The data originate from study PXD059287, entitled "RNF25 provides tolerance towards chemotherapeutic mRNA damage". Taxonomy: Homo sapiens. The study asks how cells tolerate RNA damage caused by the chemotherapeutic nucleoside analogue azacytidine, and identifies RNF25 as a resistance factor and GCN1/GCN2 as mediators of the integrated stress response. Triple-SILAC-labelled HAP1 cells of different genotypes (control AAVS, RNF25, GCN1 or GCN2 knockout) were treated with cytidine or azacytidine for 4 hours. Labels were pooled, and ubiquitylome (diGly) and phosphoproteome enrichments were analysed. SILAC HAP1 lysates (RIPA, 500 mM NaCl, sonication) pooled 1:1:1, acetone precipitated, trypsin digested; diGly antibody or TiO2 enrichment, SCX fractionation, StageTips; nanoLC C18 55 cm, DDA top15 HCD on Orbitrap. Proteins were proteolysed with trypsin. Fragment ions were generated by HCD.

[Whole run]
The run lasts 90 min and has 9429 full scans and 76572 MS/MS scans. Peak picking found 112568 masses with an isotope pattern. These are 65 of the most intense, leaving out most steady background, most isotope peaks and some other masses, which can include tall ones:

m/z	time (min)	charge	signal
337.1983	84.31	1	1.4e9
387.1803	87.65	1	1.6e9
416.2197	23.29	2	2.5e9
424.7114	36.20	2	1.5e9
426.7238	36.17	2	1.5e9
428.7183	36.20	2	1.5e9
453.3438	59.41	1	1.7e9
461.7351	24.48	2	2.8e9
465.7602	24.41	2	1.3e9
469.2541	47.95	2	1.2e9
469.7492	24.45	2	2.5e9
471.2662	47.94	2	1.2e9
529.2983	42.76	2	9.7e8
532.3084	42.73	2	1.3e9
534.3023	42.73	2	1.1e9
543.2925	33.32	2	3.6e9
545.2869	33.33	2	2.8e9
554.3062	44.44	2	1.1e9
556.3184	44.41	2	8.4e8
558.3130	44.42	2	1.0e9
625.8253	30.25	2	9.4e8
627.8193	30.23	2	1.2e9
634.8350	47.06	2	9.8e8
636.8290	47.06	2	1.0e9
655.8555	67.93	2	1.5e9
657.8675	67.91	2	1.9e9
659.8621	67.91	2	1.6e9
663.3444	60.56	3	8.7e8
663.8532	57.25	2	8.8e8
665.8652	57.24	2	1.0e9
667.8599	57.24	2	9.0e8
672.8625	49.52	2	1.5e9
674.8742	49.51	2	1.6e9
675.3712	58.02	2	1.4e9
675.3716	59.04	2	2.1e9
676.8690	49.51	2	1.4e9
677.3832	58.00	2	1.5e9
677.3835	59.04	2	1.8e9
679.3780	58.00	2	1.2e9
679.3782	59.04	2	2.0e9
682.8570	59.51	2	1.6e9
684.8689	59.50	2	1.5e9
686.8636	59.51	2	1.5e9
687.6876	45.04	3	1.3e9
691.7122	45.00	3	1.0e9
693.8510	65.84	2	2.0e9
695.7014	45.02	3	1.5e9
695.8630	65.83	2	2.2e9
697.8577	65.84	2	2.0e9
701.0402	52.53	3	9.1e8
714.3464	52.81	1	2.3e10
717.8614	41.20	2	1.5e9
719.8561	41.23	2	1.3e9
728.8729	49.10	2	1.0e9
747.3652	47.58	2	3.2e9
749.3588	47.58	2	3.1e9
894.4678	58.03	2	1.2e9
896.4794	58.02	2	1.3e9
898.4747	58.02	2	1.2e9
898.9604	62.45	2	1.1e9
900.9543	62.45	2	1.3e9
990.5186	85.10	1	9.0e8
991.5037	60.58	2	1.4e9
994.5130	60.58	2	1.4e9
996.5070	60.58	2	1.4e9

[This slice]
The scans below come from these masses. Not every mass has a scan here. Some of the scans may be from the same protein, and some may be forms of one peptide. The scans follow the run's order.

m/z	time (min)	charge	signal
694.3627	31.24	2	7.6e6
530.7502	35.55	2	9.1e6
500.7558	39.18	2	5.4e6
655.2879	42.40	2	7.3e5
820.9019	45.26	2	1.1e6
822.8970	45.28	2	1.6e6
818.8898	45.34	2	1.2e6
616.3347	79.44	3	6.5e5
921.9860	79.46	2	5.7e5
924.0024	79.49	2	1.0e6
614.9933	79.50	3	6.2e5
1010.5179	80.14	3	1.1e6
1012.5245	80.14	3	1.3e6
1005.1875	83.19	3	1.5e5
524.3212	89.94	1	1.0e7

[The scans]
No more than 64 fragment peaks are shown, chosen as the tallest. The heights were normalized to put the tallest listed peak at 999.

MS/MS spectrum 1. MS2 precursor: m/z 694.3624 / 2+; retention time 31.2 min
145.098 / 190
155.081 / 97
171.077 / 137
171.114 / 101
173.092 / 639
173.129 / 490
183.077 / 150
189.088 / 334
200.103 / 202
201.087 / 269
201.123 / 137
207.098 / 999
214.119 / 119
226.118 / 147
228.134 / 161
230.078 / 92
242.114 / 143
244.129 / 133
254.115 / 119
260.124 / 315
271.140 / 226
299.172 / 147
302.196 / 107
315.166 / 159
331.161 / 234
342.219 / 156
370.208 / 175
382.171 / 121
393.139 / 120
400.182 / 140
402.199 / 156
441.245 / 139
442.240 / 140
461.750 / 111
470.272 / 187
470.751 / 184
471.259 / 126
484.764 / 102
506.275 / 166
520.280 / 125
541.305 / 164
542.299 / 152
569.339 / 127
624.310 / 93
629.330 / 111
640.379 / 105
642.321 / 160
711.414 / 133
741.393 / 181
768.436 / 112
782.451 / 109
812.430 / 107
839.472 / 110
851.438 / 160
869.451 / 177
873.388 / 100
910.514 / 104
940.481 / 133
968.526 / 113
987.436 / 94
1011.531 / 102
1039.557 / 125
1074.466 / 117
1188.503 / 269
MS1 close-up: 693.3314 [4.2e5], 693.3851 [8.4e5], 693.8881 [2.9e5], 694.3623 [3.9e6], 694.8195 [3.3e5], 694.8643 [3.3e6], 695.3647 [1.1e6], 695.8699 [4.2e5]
Rank 1: EAAQK(gg)VGAVAAATS
Chance of being right: 99%
Assignments:
mz,ion
207.098,y2
173.092,a2
189.088,y2-H2O
260.124,y3-H2O
201.087,b2
331.161,y4-H2O
271.140,AAQ internal
200.103,AQ internal
470.272,QK(gg)V internal
741.393,b6
869.451,b8
228.134,VGA internal
642.321,b5
851.438,b8-H2O
315.166,AAAT internal
402.199,y5-H2O
183.077,b2-H2O
299.172,GAVA internal
400.182,b4
442.240,AQK(gg) internal
244.129,a3
1039.557,b10
520.280,b10 2+
382.171,b4-H2O
214.119,AAA internal
254.115,b3-H2O
968.526,b9
629.330,y8-H2O
484.764,b9 2+
171.114,AV internal
624.310,b5-H2O

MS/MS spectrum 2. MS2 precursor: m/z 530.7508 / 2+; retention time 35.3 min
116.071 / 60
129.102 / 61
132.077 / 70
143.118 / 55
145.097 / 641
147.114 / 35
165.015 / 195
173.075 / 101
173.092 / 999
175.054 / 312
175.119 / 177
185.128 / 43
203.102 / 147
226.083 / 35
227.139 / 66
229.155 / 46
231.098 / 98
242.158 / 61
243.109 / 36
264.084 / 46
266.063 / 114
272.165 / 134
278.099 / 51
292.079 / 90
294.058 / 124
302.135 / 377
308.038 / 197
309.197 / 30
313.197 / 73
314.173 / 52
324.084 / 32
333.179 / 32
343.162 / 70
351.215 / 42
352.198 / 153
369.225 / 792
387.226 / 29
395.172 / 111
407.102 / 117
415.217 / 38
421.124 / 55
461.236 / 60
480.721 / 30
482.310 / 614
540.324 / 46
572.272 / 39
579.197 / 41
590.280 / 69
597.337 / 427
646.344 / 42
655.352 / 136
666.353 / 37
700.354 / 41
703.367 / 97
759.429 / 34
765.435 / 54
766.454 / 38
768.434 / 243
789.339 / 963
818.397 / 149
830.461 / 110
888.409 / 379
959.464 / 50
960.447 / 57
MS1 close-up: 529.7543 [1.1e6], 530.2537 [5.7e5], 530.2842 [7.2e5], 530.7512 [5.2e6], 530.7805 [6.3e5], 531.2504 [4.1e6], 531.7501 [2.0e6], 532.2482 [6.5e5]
Rank 1: NQDLEFER(+10)
Chance of being right: 90%
Assignments:
mz,ion
818.397,y6
703.367,y5
590.280,y4
461.236,y3
314.173,y2
185.128,y1
572.272,y4-H2O
243.109,b2
226.083,b2-NH3

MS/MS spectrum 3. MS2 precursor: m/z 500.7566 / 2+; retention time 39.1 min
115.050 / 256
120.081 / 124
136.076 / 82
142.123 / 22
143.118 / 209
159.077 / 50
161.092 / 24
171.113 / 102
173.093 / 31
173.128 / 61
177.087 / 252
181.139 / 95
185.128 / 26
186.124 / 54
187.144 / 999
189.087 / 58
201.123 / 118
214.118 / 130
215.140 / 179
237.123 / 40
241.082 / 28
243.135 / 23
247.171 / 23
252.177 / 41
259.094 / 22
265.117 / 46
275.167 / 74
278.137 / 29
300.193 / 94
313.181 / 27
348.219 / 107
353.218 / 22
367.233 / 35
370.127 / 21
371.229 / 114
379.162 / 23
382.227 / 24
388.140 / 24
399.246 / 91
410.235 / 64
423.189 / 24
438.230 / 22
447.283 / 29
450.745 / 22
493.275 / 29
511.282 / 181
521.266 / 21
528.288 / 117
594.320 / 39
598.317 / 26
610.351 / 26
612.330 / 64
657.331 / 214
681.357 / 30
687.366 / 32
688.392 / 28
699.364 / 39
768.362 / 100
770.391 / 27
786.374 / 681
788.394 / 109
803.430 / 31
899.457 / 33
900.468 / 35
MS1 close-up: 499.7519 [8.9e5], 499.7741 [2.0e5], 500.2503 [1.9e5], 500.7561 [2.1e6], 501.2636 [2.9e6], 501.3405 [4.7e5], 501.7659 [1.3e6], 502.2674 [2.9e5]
Rank 1: TLEEEFAR(+6)
Chance of being right: 99%
Assignments:
mz,ion
187.144,a2
786.374,y6
657.331,y5
215.140,b2
120.081,immonium F
528.288,y4
768.362,y6-H2O
181.139,y1
399.246,y3
252.177,y2
900.468,y7 iso1
899.457,y7
241.082,EE-H2O internal
243.135,LE internal
259.094,EE internal

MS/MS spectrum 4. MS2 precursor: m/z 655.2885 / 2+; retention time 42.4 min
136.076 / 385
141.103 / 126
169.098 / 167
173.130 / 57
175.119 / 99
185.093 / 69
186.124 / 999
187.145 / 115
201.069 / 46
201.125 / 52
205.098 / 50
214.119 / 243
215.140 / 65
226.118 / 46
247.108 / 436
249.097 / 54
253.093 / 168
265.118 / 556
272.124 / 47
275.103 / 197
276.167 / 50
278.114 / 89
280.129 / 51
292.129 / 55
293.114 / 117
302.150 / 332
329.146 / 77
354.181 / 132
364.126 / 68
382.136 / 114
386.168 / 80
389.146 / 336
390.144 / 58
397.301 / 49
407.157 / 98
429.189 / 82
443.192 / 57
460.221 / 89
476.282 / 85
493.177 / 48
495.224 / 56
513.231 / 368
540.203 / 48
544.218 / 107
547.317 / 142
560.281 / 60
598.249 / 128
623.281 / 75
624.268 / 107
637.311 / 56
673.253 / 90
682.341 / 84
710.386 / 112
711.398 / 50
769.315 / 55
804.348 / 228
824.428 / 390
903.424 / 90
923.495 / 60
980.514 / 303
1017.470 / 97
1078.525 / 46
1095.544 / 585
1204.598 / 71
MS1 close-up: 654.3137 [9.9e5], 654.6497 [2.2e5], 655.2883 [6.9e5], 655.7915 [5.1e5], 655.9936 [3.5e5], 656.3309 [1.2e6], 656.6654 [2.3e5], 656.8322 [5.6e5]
Rank 1: EYNVYQHDEL
Chance of being right: 75%
Other contenders: other (25%)
Assignments:
mz,ion
265.118,a2
136.076,immonium Y
513.231,y4
389.146,b3-H2O
804.348,y6
275.103,b2-H2O
293.114,b2
382.136,HDE internal
624.268,y5-NH3
544.218,YQHD internal
407.157,b3
1017.470,y8
903.424,y7
429.189,YQH internal
623.281,y5-H2O
364.126,HDE-H2O internal
495.224,y4-H2O

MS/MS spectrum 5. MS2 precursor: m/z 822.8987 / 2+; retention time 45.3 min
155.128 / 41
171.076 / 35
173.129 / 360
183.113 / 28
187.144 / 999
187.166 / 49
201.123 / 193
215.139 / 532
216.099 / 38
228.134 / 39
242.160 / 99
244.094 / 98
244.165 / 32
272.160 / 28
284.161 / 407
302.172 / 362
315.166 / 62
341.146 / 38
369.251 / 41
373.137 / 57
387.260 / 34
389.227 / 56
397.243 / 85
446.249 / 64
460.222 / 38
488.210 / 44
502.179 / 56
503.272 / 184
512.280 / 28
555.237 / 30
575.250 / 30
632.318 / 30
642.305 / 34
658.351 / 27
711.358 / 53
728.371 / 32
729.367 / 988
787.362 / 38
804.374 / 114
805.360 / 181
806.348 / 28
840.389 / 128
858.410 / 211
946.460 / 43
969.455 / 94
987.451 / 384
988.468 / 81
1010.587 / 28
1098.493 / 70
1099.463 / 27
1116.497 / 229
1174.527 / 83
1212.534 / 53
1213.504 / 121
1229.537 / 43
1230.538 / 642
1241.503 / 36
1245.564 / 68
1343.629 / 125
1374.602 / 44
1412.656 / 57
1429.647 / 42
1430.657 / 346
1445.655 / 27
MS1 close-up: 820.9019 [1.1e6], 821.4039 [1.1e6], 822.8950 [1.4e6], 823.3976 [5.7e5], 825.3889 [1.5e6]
Rank 1: TLSINEEEPEGGFSK(+8)
Chance of being right: 99%
Assignments:
mz,ion
187.144,a2
729.367,y7
1230.538,y11
215.139,b2
284.161,b3-H2O
987.451,y9
302.172,b3
173.129,LS-CO internal
1430.657,y13
1116.497,y10
858.410,y8
201.123,LS internal
503.272,y5
1343.629,y12
1213.504,y11-NH3
242.160,y2
244.094,NE internal
397.243,b4-H2O
1098.493,y10-H2O
446.249,y4
315.166,SIN internal
373.137,NEE internal
1412.656,y13-H2O
502.179,NEEE internal
389.227,y3
1212.534,y11-H2O
711.358,y7-H2O
155.128,y1
228.134,IN internal
216.099,NE-CO internal
341.146,PEGG internal
575.250,PEGGFS internal
632.318,y6
183.113,LS-H2O internal
1099.463,y10-NH3

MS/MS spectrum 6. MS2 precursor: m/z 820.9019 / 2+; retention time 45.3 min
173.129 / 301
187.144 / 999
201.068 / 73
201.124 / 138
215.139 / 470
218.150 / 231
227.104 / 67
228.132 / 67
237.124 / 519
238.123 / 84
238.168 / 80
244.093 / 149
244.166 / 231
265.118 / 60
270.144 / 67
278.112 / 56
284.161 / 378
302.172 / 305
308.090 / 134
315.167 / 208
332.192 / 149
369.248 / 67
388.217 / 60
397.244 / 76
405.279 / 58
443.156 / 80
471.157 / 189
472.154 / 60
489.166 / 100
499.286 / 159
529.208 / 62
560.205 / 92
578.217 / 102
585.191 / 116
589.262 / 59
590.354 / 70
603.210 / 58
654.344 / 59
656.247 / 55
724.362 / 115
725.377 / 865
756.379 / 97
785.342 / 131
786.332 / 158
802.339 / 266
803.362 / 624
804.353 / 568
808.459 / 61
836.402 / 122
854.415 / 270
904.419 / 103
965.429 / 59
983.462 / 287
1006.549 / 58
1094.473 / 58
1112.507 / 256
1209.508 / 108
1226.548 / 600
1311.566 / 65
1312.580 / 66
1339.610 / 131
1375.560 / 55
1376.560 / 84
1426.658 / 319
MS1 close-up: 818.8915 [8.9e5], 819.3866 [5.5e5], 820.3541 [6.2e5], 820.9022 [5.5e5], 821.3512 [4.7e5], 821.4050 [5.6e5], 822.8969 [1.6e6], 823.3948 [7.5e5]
Against scan 5, this peptide measures about 3.99 Da lighter. Shared peaks include that scan's b2 and b3. Moved by the same mass: that scan's y2 to 238.168, y5 to 499.286, y7 to 725.377, y8 to 854.415, y9 to 983.462.
Rank 1: TLSINEEEPEGGFSK(+4)
Chance of being right: 99%
Assignments:
mz,ion
187.144,a2
725.377,y7
1226.548,y11
215.139,b2
284.161,b3-H2O
1426.658,y13
302.172,b3
173.129,LS-CO internal
983.462,y9
854.415,y8
1112.507,y10
315.167,SIN internal
499.286,y5
244.093,NE internal
201.124,LS internal
836.402,y8-H2O
1209.508,y11-NH3
238.168,y2
397.244,b4-H2O
228.132,IN internal
227.104,EP internal

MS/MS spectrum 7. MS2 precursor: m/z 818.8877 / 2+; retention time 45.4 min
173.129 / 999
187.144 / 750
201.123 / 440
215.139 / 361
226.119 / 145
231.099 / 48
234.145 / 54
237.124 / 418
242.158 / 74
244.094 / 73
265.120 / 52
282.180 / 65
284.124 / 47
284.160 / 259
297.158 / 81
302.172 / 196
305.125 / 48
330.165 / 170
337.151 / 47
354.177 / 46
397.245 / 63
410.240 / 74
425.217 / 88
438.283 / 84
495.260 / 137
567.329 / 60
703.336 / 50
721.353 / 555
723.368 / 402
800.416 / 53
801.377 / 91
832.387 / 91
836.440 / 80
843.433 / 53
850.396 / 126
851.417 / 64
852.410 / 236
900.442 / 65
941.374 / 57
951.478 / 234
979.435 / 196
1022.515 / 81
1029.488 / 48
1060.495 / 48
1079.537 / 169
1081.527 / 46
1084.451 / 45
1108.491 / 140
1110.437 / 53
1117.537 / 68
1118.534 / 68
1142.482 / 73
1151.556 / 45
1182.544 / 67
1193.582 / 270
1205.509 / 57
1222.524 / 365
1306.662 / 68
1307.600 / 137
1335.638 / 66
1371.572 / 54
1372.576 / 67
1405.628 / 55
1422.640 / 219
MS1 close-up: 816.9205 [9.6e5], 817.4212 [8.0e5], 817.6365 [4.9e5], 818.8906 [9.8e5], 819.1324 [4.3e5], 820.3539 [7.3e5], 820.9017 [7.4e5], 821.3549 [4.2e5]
Against scan 6, this peptide measures about 4.03 Da lighter. The peaks in common include that scan's b2 and b3. Shifted by that mass: scan 6's y2 to 234.145, y5 to 495.260, y7 to 721.353, y8 to 850.396, y9 to 979.435.
Rank 1: TLSINEEEPEGGFSK
Chance of being right: 99%
Assignments:
mz,ion
187.144,a2
721.353,y7
1222.524,y11
215.139,b2
284.160,b3-H2O
1422.640,y13
979.435,y9
302.172,b3
1108.491,y10
495.260,y5
850.396,y8
832.387,y8-H2O
244.094,EGG internal
397.245,b4-H2O
1205.509,y11-NH3
234.145,y2
703.336,y7-H2O
284.124,PEG internal

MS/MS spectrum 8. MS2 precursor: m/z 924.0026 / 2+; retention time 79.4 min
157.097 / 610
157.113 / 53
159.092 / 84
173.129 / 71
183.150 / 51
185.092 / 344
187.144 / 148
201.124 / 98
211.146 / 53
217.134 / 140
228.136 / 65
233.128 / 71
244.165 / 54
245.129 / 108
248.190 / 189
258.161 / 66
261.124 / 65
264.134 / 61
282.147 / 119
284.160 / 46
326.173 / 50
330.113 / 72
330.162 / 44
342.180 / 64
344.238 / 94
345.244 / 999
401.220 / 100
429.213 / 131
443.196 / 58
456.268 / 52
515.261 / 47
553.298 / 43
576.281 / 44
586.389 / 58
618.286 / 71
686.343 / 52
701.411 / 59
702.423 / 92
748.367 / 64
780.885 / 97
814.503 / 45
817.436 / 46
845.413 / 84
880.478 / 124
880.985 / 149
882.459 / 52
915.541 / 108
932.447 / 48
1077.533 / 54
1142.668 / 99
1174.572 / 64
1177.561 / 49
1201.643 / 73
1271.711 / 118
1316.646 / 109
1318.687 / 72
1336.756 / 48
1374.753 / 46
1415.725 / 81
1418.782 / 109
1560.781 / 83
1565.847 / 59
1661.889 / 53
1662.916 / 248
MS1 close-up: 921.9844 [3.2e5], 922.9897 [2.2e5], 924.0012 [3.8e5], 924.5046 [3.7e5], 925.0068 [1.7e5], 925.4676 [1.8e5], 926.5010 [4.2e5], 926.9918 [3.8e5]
Rank 1: SPPFFENLTLDLQPPK(+4)
Chance of being right: 99%
Assignments:
mz,ion
345.244,y3
157.097,a2
185.092,b2
1662.916,y14
248.190,y2
880.985,y15 2+ iso1
217.134,PF-CO internal
429.213,b4
880.478,y15 2+
282.147,b3
1271.711,y11
1418.782,y12
915.541,y8
245.129,PF internal
401.220,a4
1142.668,y10
618.286,PPFFE internal
342.180,PPF internal
748.367,PFFENL internal
264.134,b3-H2O
701.411,y6
1565.847,y13
586.389,y5
456.268,y4-NH3
932.447,b8
814.503,y7
576.281,b5

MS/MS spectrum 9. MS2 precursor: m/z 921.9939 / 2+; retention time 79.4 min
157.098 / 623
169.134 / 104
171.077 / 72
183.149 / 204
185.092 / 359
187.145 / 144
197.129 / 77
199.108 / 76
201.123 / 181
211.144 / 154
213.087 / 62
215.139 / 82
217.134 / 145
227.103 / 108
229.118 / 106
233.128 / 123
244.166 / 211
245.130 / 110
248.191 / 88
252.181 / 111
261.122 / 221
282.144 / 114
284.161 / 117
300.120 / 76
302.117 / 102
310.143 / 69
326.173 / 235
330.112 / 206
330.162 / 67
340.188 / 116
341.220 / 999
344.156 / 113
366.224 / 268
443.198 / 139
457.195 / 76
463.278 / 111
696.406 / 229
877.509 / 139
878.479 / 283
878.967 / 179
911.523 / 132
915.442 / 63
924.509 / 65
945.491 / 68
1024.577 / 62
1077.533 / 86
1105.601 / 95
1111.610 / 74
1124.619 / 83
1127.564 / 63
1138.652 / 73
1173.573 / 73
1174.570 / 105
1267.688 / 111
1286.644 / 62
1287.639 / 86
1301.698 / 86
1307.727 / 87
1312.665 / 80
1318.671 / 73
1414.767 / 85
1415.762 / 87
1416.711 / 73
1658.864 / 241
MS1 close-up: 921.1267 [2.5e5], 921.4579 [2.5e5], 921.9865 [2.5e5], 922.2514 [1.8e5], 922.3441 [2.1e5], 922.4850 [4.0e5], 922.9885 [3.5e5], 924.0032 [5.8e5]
Compared with scan 8, the neutral mass is about 4.02 Da lighter. The peaks in common include scan 8's b2 and b3. Shifted by that mass: that scan's y2 to 244.166, y3 to 341.220, y8 to 911.523, y10 to 1138.652, y11 to 1267.688.
Rank 1: SPPFFENLTLDLQPPK
Chance of being right: 90%
Assignments:
mz,ion
341.220,y3
157.098,a2
185.092,b2
878.479,y15 2+
1658.864,y14
244.166,y2
911.523,y8
282.144,b3
1267.688,y11
1415.762,y12 iso1
1414.767,y12
1138.652,y10
915.442,b8-NH3

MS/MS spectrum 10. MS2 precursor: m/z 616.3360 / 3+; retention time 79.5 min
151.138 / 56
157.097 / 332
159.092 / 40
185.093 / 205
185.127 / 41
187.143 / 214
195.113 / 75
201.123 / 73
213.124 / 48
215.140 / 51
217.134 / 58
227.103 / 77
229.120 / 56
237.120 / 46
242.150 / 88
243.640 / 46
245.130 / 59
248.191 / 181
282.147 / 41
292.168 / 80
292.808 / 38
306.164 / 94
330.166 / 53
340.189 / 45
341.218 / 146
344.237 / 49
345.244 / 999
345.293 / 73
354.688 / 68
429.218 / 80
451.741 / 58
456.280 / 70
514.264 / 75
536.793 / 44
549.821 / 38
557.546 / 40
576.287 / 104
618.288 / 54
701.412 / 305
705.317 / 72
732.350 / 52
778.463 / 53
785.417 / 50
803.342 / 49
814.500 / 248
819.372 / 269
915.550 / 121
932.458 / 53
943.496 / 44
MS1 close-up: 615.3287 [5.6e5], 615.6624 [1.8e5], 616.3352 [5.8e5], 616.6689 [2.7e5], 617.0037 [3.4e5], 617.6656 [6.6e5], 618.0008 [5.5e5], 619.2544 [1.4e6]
Same neutral mass as scan 8, at another charge and at about the same time. The peaks in common include that scan's b4, b5, b8, y2, y3, y6, y7 and y8.
Rank 1: SPPFFENLTLDLQPPK(+4)
Chance of being right: 99%
Assignments:
mz,ion
345.244,y3
157.097,a2
701.412,y6
819.372,b7
814.500,y7
187.143,LT-CO internal
185.093,b2
248.191,y2
915.550,y8
576.287,b5
242.150,LQ internal
429.218,b4
195.113,PP internal
201.123,LD-CO internal
705.317,b6
456.280,y4-NH3
245.130,PF internal
217.134,PF-CO internal
151.138,y1
229.120,LD internal
330.166,TLD internal
932.458,b8
215.140,LT internal
282.147,b3

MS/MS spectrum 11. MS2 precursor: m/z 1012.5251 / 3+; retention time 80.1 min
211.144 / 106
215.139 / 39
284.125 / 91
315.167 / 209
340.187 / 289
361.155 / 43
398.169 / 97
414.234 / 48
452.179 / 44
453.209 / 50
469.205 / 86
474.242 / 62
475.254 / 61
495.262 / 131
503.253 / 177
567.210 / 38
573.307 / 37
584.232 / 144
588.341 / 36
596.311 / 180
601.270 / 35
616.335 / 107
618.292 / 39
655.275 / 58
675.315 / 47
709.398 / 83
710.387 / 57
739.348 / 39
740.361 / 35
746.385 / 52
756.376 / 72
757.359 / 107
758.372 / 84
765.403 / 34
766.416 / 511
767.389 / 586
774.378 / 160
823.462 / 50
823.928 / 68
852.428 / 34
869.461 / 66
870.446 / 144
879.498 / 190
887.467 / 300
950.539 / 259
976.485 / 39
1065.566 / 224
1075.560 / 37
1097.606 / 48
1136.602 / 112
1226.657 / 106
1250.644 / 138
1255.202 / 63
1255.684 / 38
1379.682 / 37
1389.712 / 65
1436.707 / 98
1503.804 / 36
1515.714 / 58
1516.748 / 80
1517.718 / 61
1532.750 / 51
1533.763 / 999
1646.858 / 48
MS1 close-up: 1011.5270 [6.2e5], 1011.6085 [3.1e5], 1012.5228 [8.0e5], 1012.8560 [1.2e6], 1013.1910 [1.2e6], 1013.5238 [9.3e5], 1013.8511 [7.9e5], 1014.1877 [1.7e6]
Rank 1: SNLVGM(ox)GVIPLEYLPGENADALGLTGQER(+6)
Chance of being right: 99%
Assignments:
mz,ion
1533.763,y15
767.389,y15 2+
766.416,y7
887.467,b9
340.187,PLE internal
950.539,y9
1065.566,y10
315.167,b3
879.498,y8
596.311,y5
503.253,PLEY internal
774.378,b8
584.232,PGENAD internal
870.446,b9-NH3
1250.644,y12
495.262,y4
1136.602,y11
616.335,PLEYL internal
757.359,b8-NH3
211.144,IP internal
1226.657,b12
1436.707,y14
398.169,PGEN internal
284.125,PGE internal
469.205,PGENA internal
758.372,y15-H2O 2+
709.398,y6
1516.748,y15-NH3
756.376,b8-H2O
823.928,y16 2+
869.461,b9-H2O
1389.712,b13
710.387,b8-CH4SO
746.385,a8
1097.606,b11
414.234,b4
1646.858,y16
675.315,b7
361.155,VGM(ox)G internal
215.139,LT internal
618.292,b6
1379.682,y13
601.270,b6-NH3

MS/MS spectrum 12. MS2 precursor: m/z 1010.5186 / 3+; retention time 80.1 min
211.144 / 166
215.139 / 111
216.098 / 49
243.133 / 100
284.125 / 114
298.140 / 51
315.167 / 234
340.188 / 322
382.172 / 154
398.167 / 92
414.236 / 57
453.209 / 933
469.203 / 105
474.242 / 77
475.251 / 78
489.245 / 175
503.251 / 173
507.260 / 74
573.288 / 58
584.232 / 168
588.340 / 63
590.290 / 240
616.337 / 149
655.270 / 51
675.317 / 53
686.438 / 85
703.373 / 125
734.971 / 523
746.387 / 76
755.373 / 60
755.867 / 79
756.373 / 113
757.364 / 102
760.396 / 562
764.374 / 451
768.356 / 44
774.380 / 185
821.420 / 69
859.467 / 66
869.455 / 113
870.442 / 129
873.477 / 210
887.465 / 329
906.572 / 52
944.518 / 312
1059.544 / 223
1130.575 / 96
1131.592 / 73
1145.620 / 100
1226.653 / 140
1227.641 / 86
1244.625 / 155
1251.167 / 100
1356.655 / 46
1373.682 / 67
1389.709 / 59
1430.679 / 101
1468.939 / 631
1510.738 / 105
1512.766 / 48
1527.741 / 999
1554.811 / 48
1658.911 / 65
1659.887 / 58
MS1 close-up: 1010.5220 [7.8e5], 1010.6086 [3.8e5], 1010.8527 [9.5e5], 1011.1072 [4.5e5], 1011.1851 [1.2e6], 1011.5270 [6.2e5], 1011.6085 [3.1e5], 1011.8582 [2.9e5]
Relative to scan 11, this peptide measures about 6.02 Da lighter. Shared peaks include scan 11's b3, b4, b7, b8, b9, b12 and b13. Moved by the same mass: scan 11's y4 to 489.245, y5 to 590.290, y6 to 703.373, y7 to 760.396, y8 to 873.477.
Rank 1: SNLVGM(ox)GVIPLEYLPGENADALGLTGQER
Chance of being right: 99%
Assignments:
mz,ion
1527.741,y15
760.396,y7
764.374,y15 2+
887.465,b9
340.188,PLE internal
944.518,y9
590.290,y5
315.167,b3
1059.544,y10
873.477,y8
774.380,b8
489.245,y4
503.251,PLEY internal
584.232,PGENAD internal
211.144,IP internal
1244.625,y12
616.337,PLEYL internal
1226.653,b12
870.442,b9-NH3
703.373,y6
284.125,PGE internal
756.373,b8-H2O
869.455,b9-H2O
215.139,LT internal
469.203,PGENA internal
757.364,b8-NH3
1430.679,y14
243.133,LE internal
1130.575,y11
398.167,PGEN internal
755.867,y15-NH3 2+
746.387,a8
859.467,a9
755.373,y15-H2O 2+
1389.709,b13
414.236,b4
675.317,b7
298.140,b3-NH3

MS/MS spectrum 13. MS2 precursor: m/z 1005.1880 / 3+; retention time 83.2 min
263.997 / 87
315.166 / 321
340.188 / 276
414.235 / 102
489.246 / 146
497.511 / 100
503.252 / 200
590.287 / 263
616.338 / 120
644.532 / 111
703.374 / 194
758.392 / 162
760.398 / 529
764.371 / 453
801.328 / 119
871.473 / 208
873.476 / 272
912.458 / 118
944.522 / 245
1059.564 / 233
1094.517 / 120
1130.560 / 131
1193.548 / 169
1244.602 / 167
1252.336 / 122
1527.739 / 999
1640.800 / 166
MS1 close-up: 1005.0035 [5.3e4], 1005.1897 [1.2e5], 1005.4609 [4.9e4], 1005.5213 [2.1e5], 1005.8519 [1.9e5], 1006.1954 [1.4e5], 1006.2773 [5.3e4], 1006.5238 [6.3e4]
Relative to scan 12, the neutral mass is about 15.99 Da lighter. The peaks in common include that scan's y6, y7, y8, y9, y11, y12, y15 and y15 2+. Moved by the same mass: scan 12's b8 to 758.392, b9 to 871.473.
Rank 1: SNLVGMGVIPLEYLPGENADALGLTGQER
Chance of being right: 99%
Assignments:
mz,ion
1527.739,y15
760.398,y7
764.371,y15 2+
315.166,b3
340.188,PLE internal
873.476,y8
590.287,y5
944.522,y9
871.473,b9
503.252,PLEY internal
703.374,y6
1244.602,y12
1640.800,y16
758.392,b8
489.246,y4
1130.560,y11
616.338,PLEYL internal
414.235,b4

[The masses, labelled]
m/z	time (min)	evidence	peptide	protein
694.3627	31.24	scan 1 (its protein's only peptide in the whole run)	EAAQK(gg)VGAVAAATS	PABPC4 (rests on one peptide)
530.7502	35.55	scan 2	NQDLEFER(+10)	ACO1
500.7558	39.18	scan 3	TLEEEFAR(+6)	SLK
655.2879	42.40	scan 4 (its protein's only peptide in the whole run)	EYNVYQHDEL (uncertain)	FKBP7, if the peptide is right (rests on one peptide)
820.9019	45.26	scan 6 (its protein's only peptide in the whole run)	TLSINEEEPEGGFSK(+4)	PPFIBP2 (rests on one peptide)
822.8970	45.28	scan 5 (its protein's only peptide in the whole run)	TLSINEEEPEGGFSK(+8)	PPFIBP2 (rests on one peptide)
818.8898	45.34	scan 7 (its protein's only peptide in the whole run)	TLSINEEEPEGGFSK	PPFIBP2 (rests on one peptide)
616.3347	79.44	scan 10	SPPFFENLTLDLQPPK(+4)	ACO1
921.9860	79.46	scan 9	SPPFFENLTLDLQPPK	ACO1
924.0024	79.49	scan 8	SPPFFENLTLDLQPPK(+4)	ACO1
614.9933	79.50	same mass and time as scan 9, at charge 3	SPPFFENLTLDLQPPK	ACO1
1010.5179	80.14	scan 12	SNLVGM(ox)GVIPLEYLPGENADALGLTGQER	ACO1
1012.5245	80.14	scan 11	SNLVGM(ox)GVIPLEYLPGENADALGLTGQER(+6)	ACO1
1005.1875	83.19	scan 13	SNLVGMGVIPLEYLPGENADALGLTGQER	ACO1
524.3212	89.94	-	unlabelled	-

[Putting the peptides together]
- Scans 2, 8, 9, 10, 11, 12 and 13: 3 peptides of Cytoplasmic aconitate hydratase (ACO1, P21399). These scans cover residues 142-149, 645-660 and 806-834 of its 889 residues.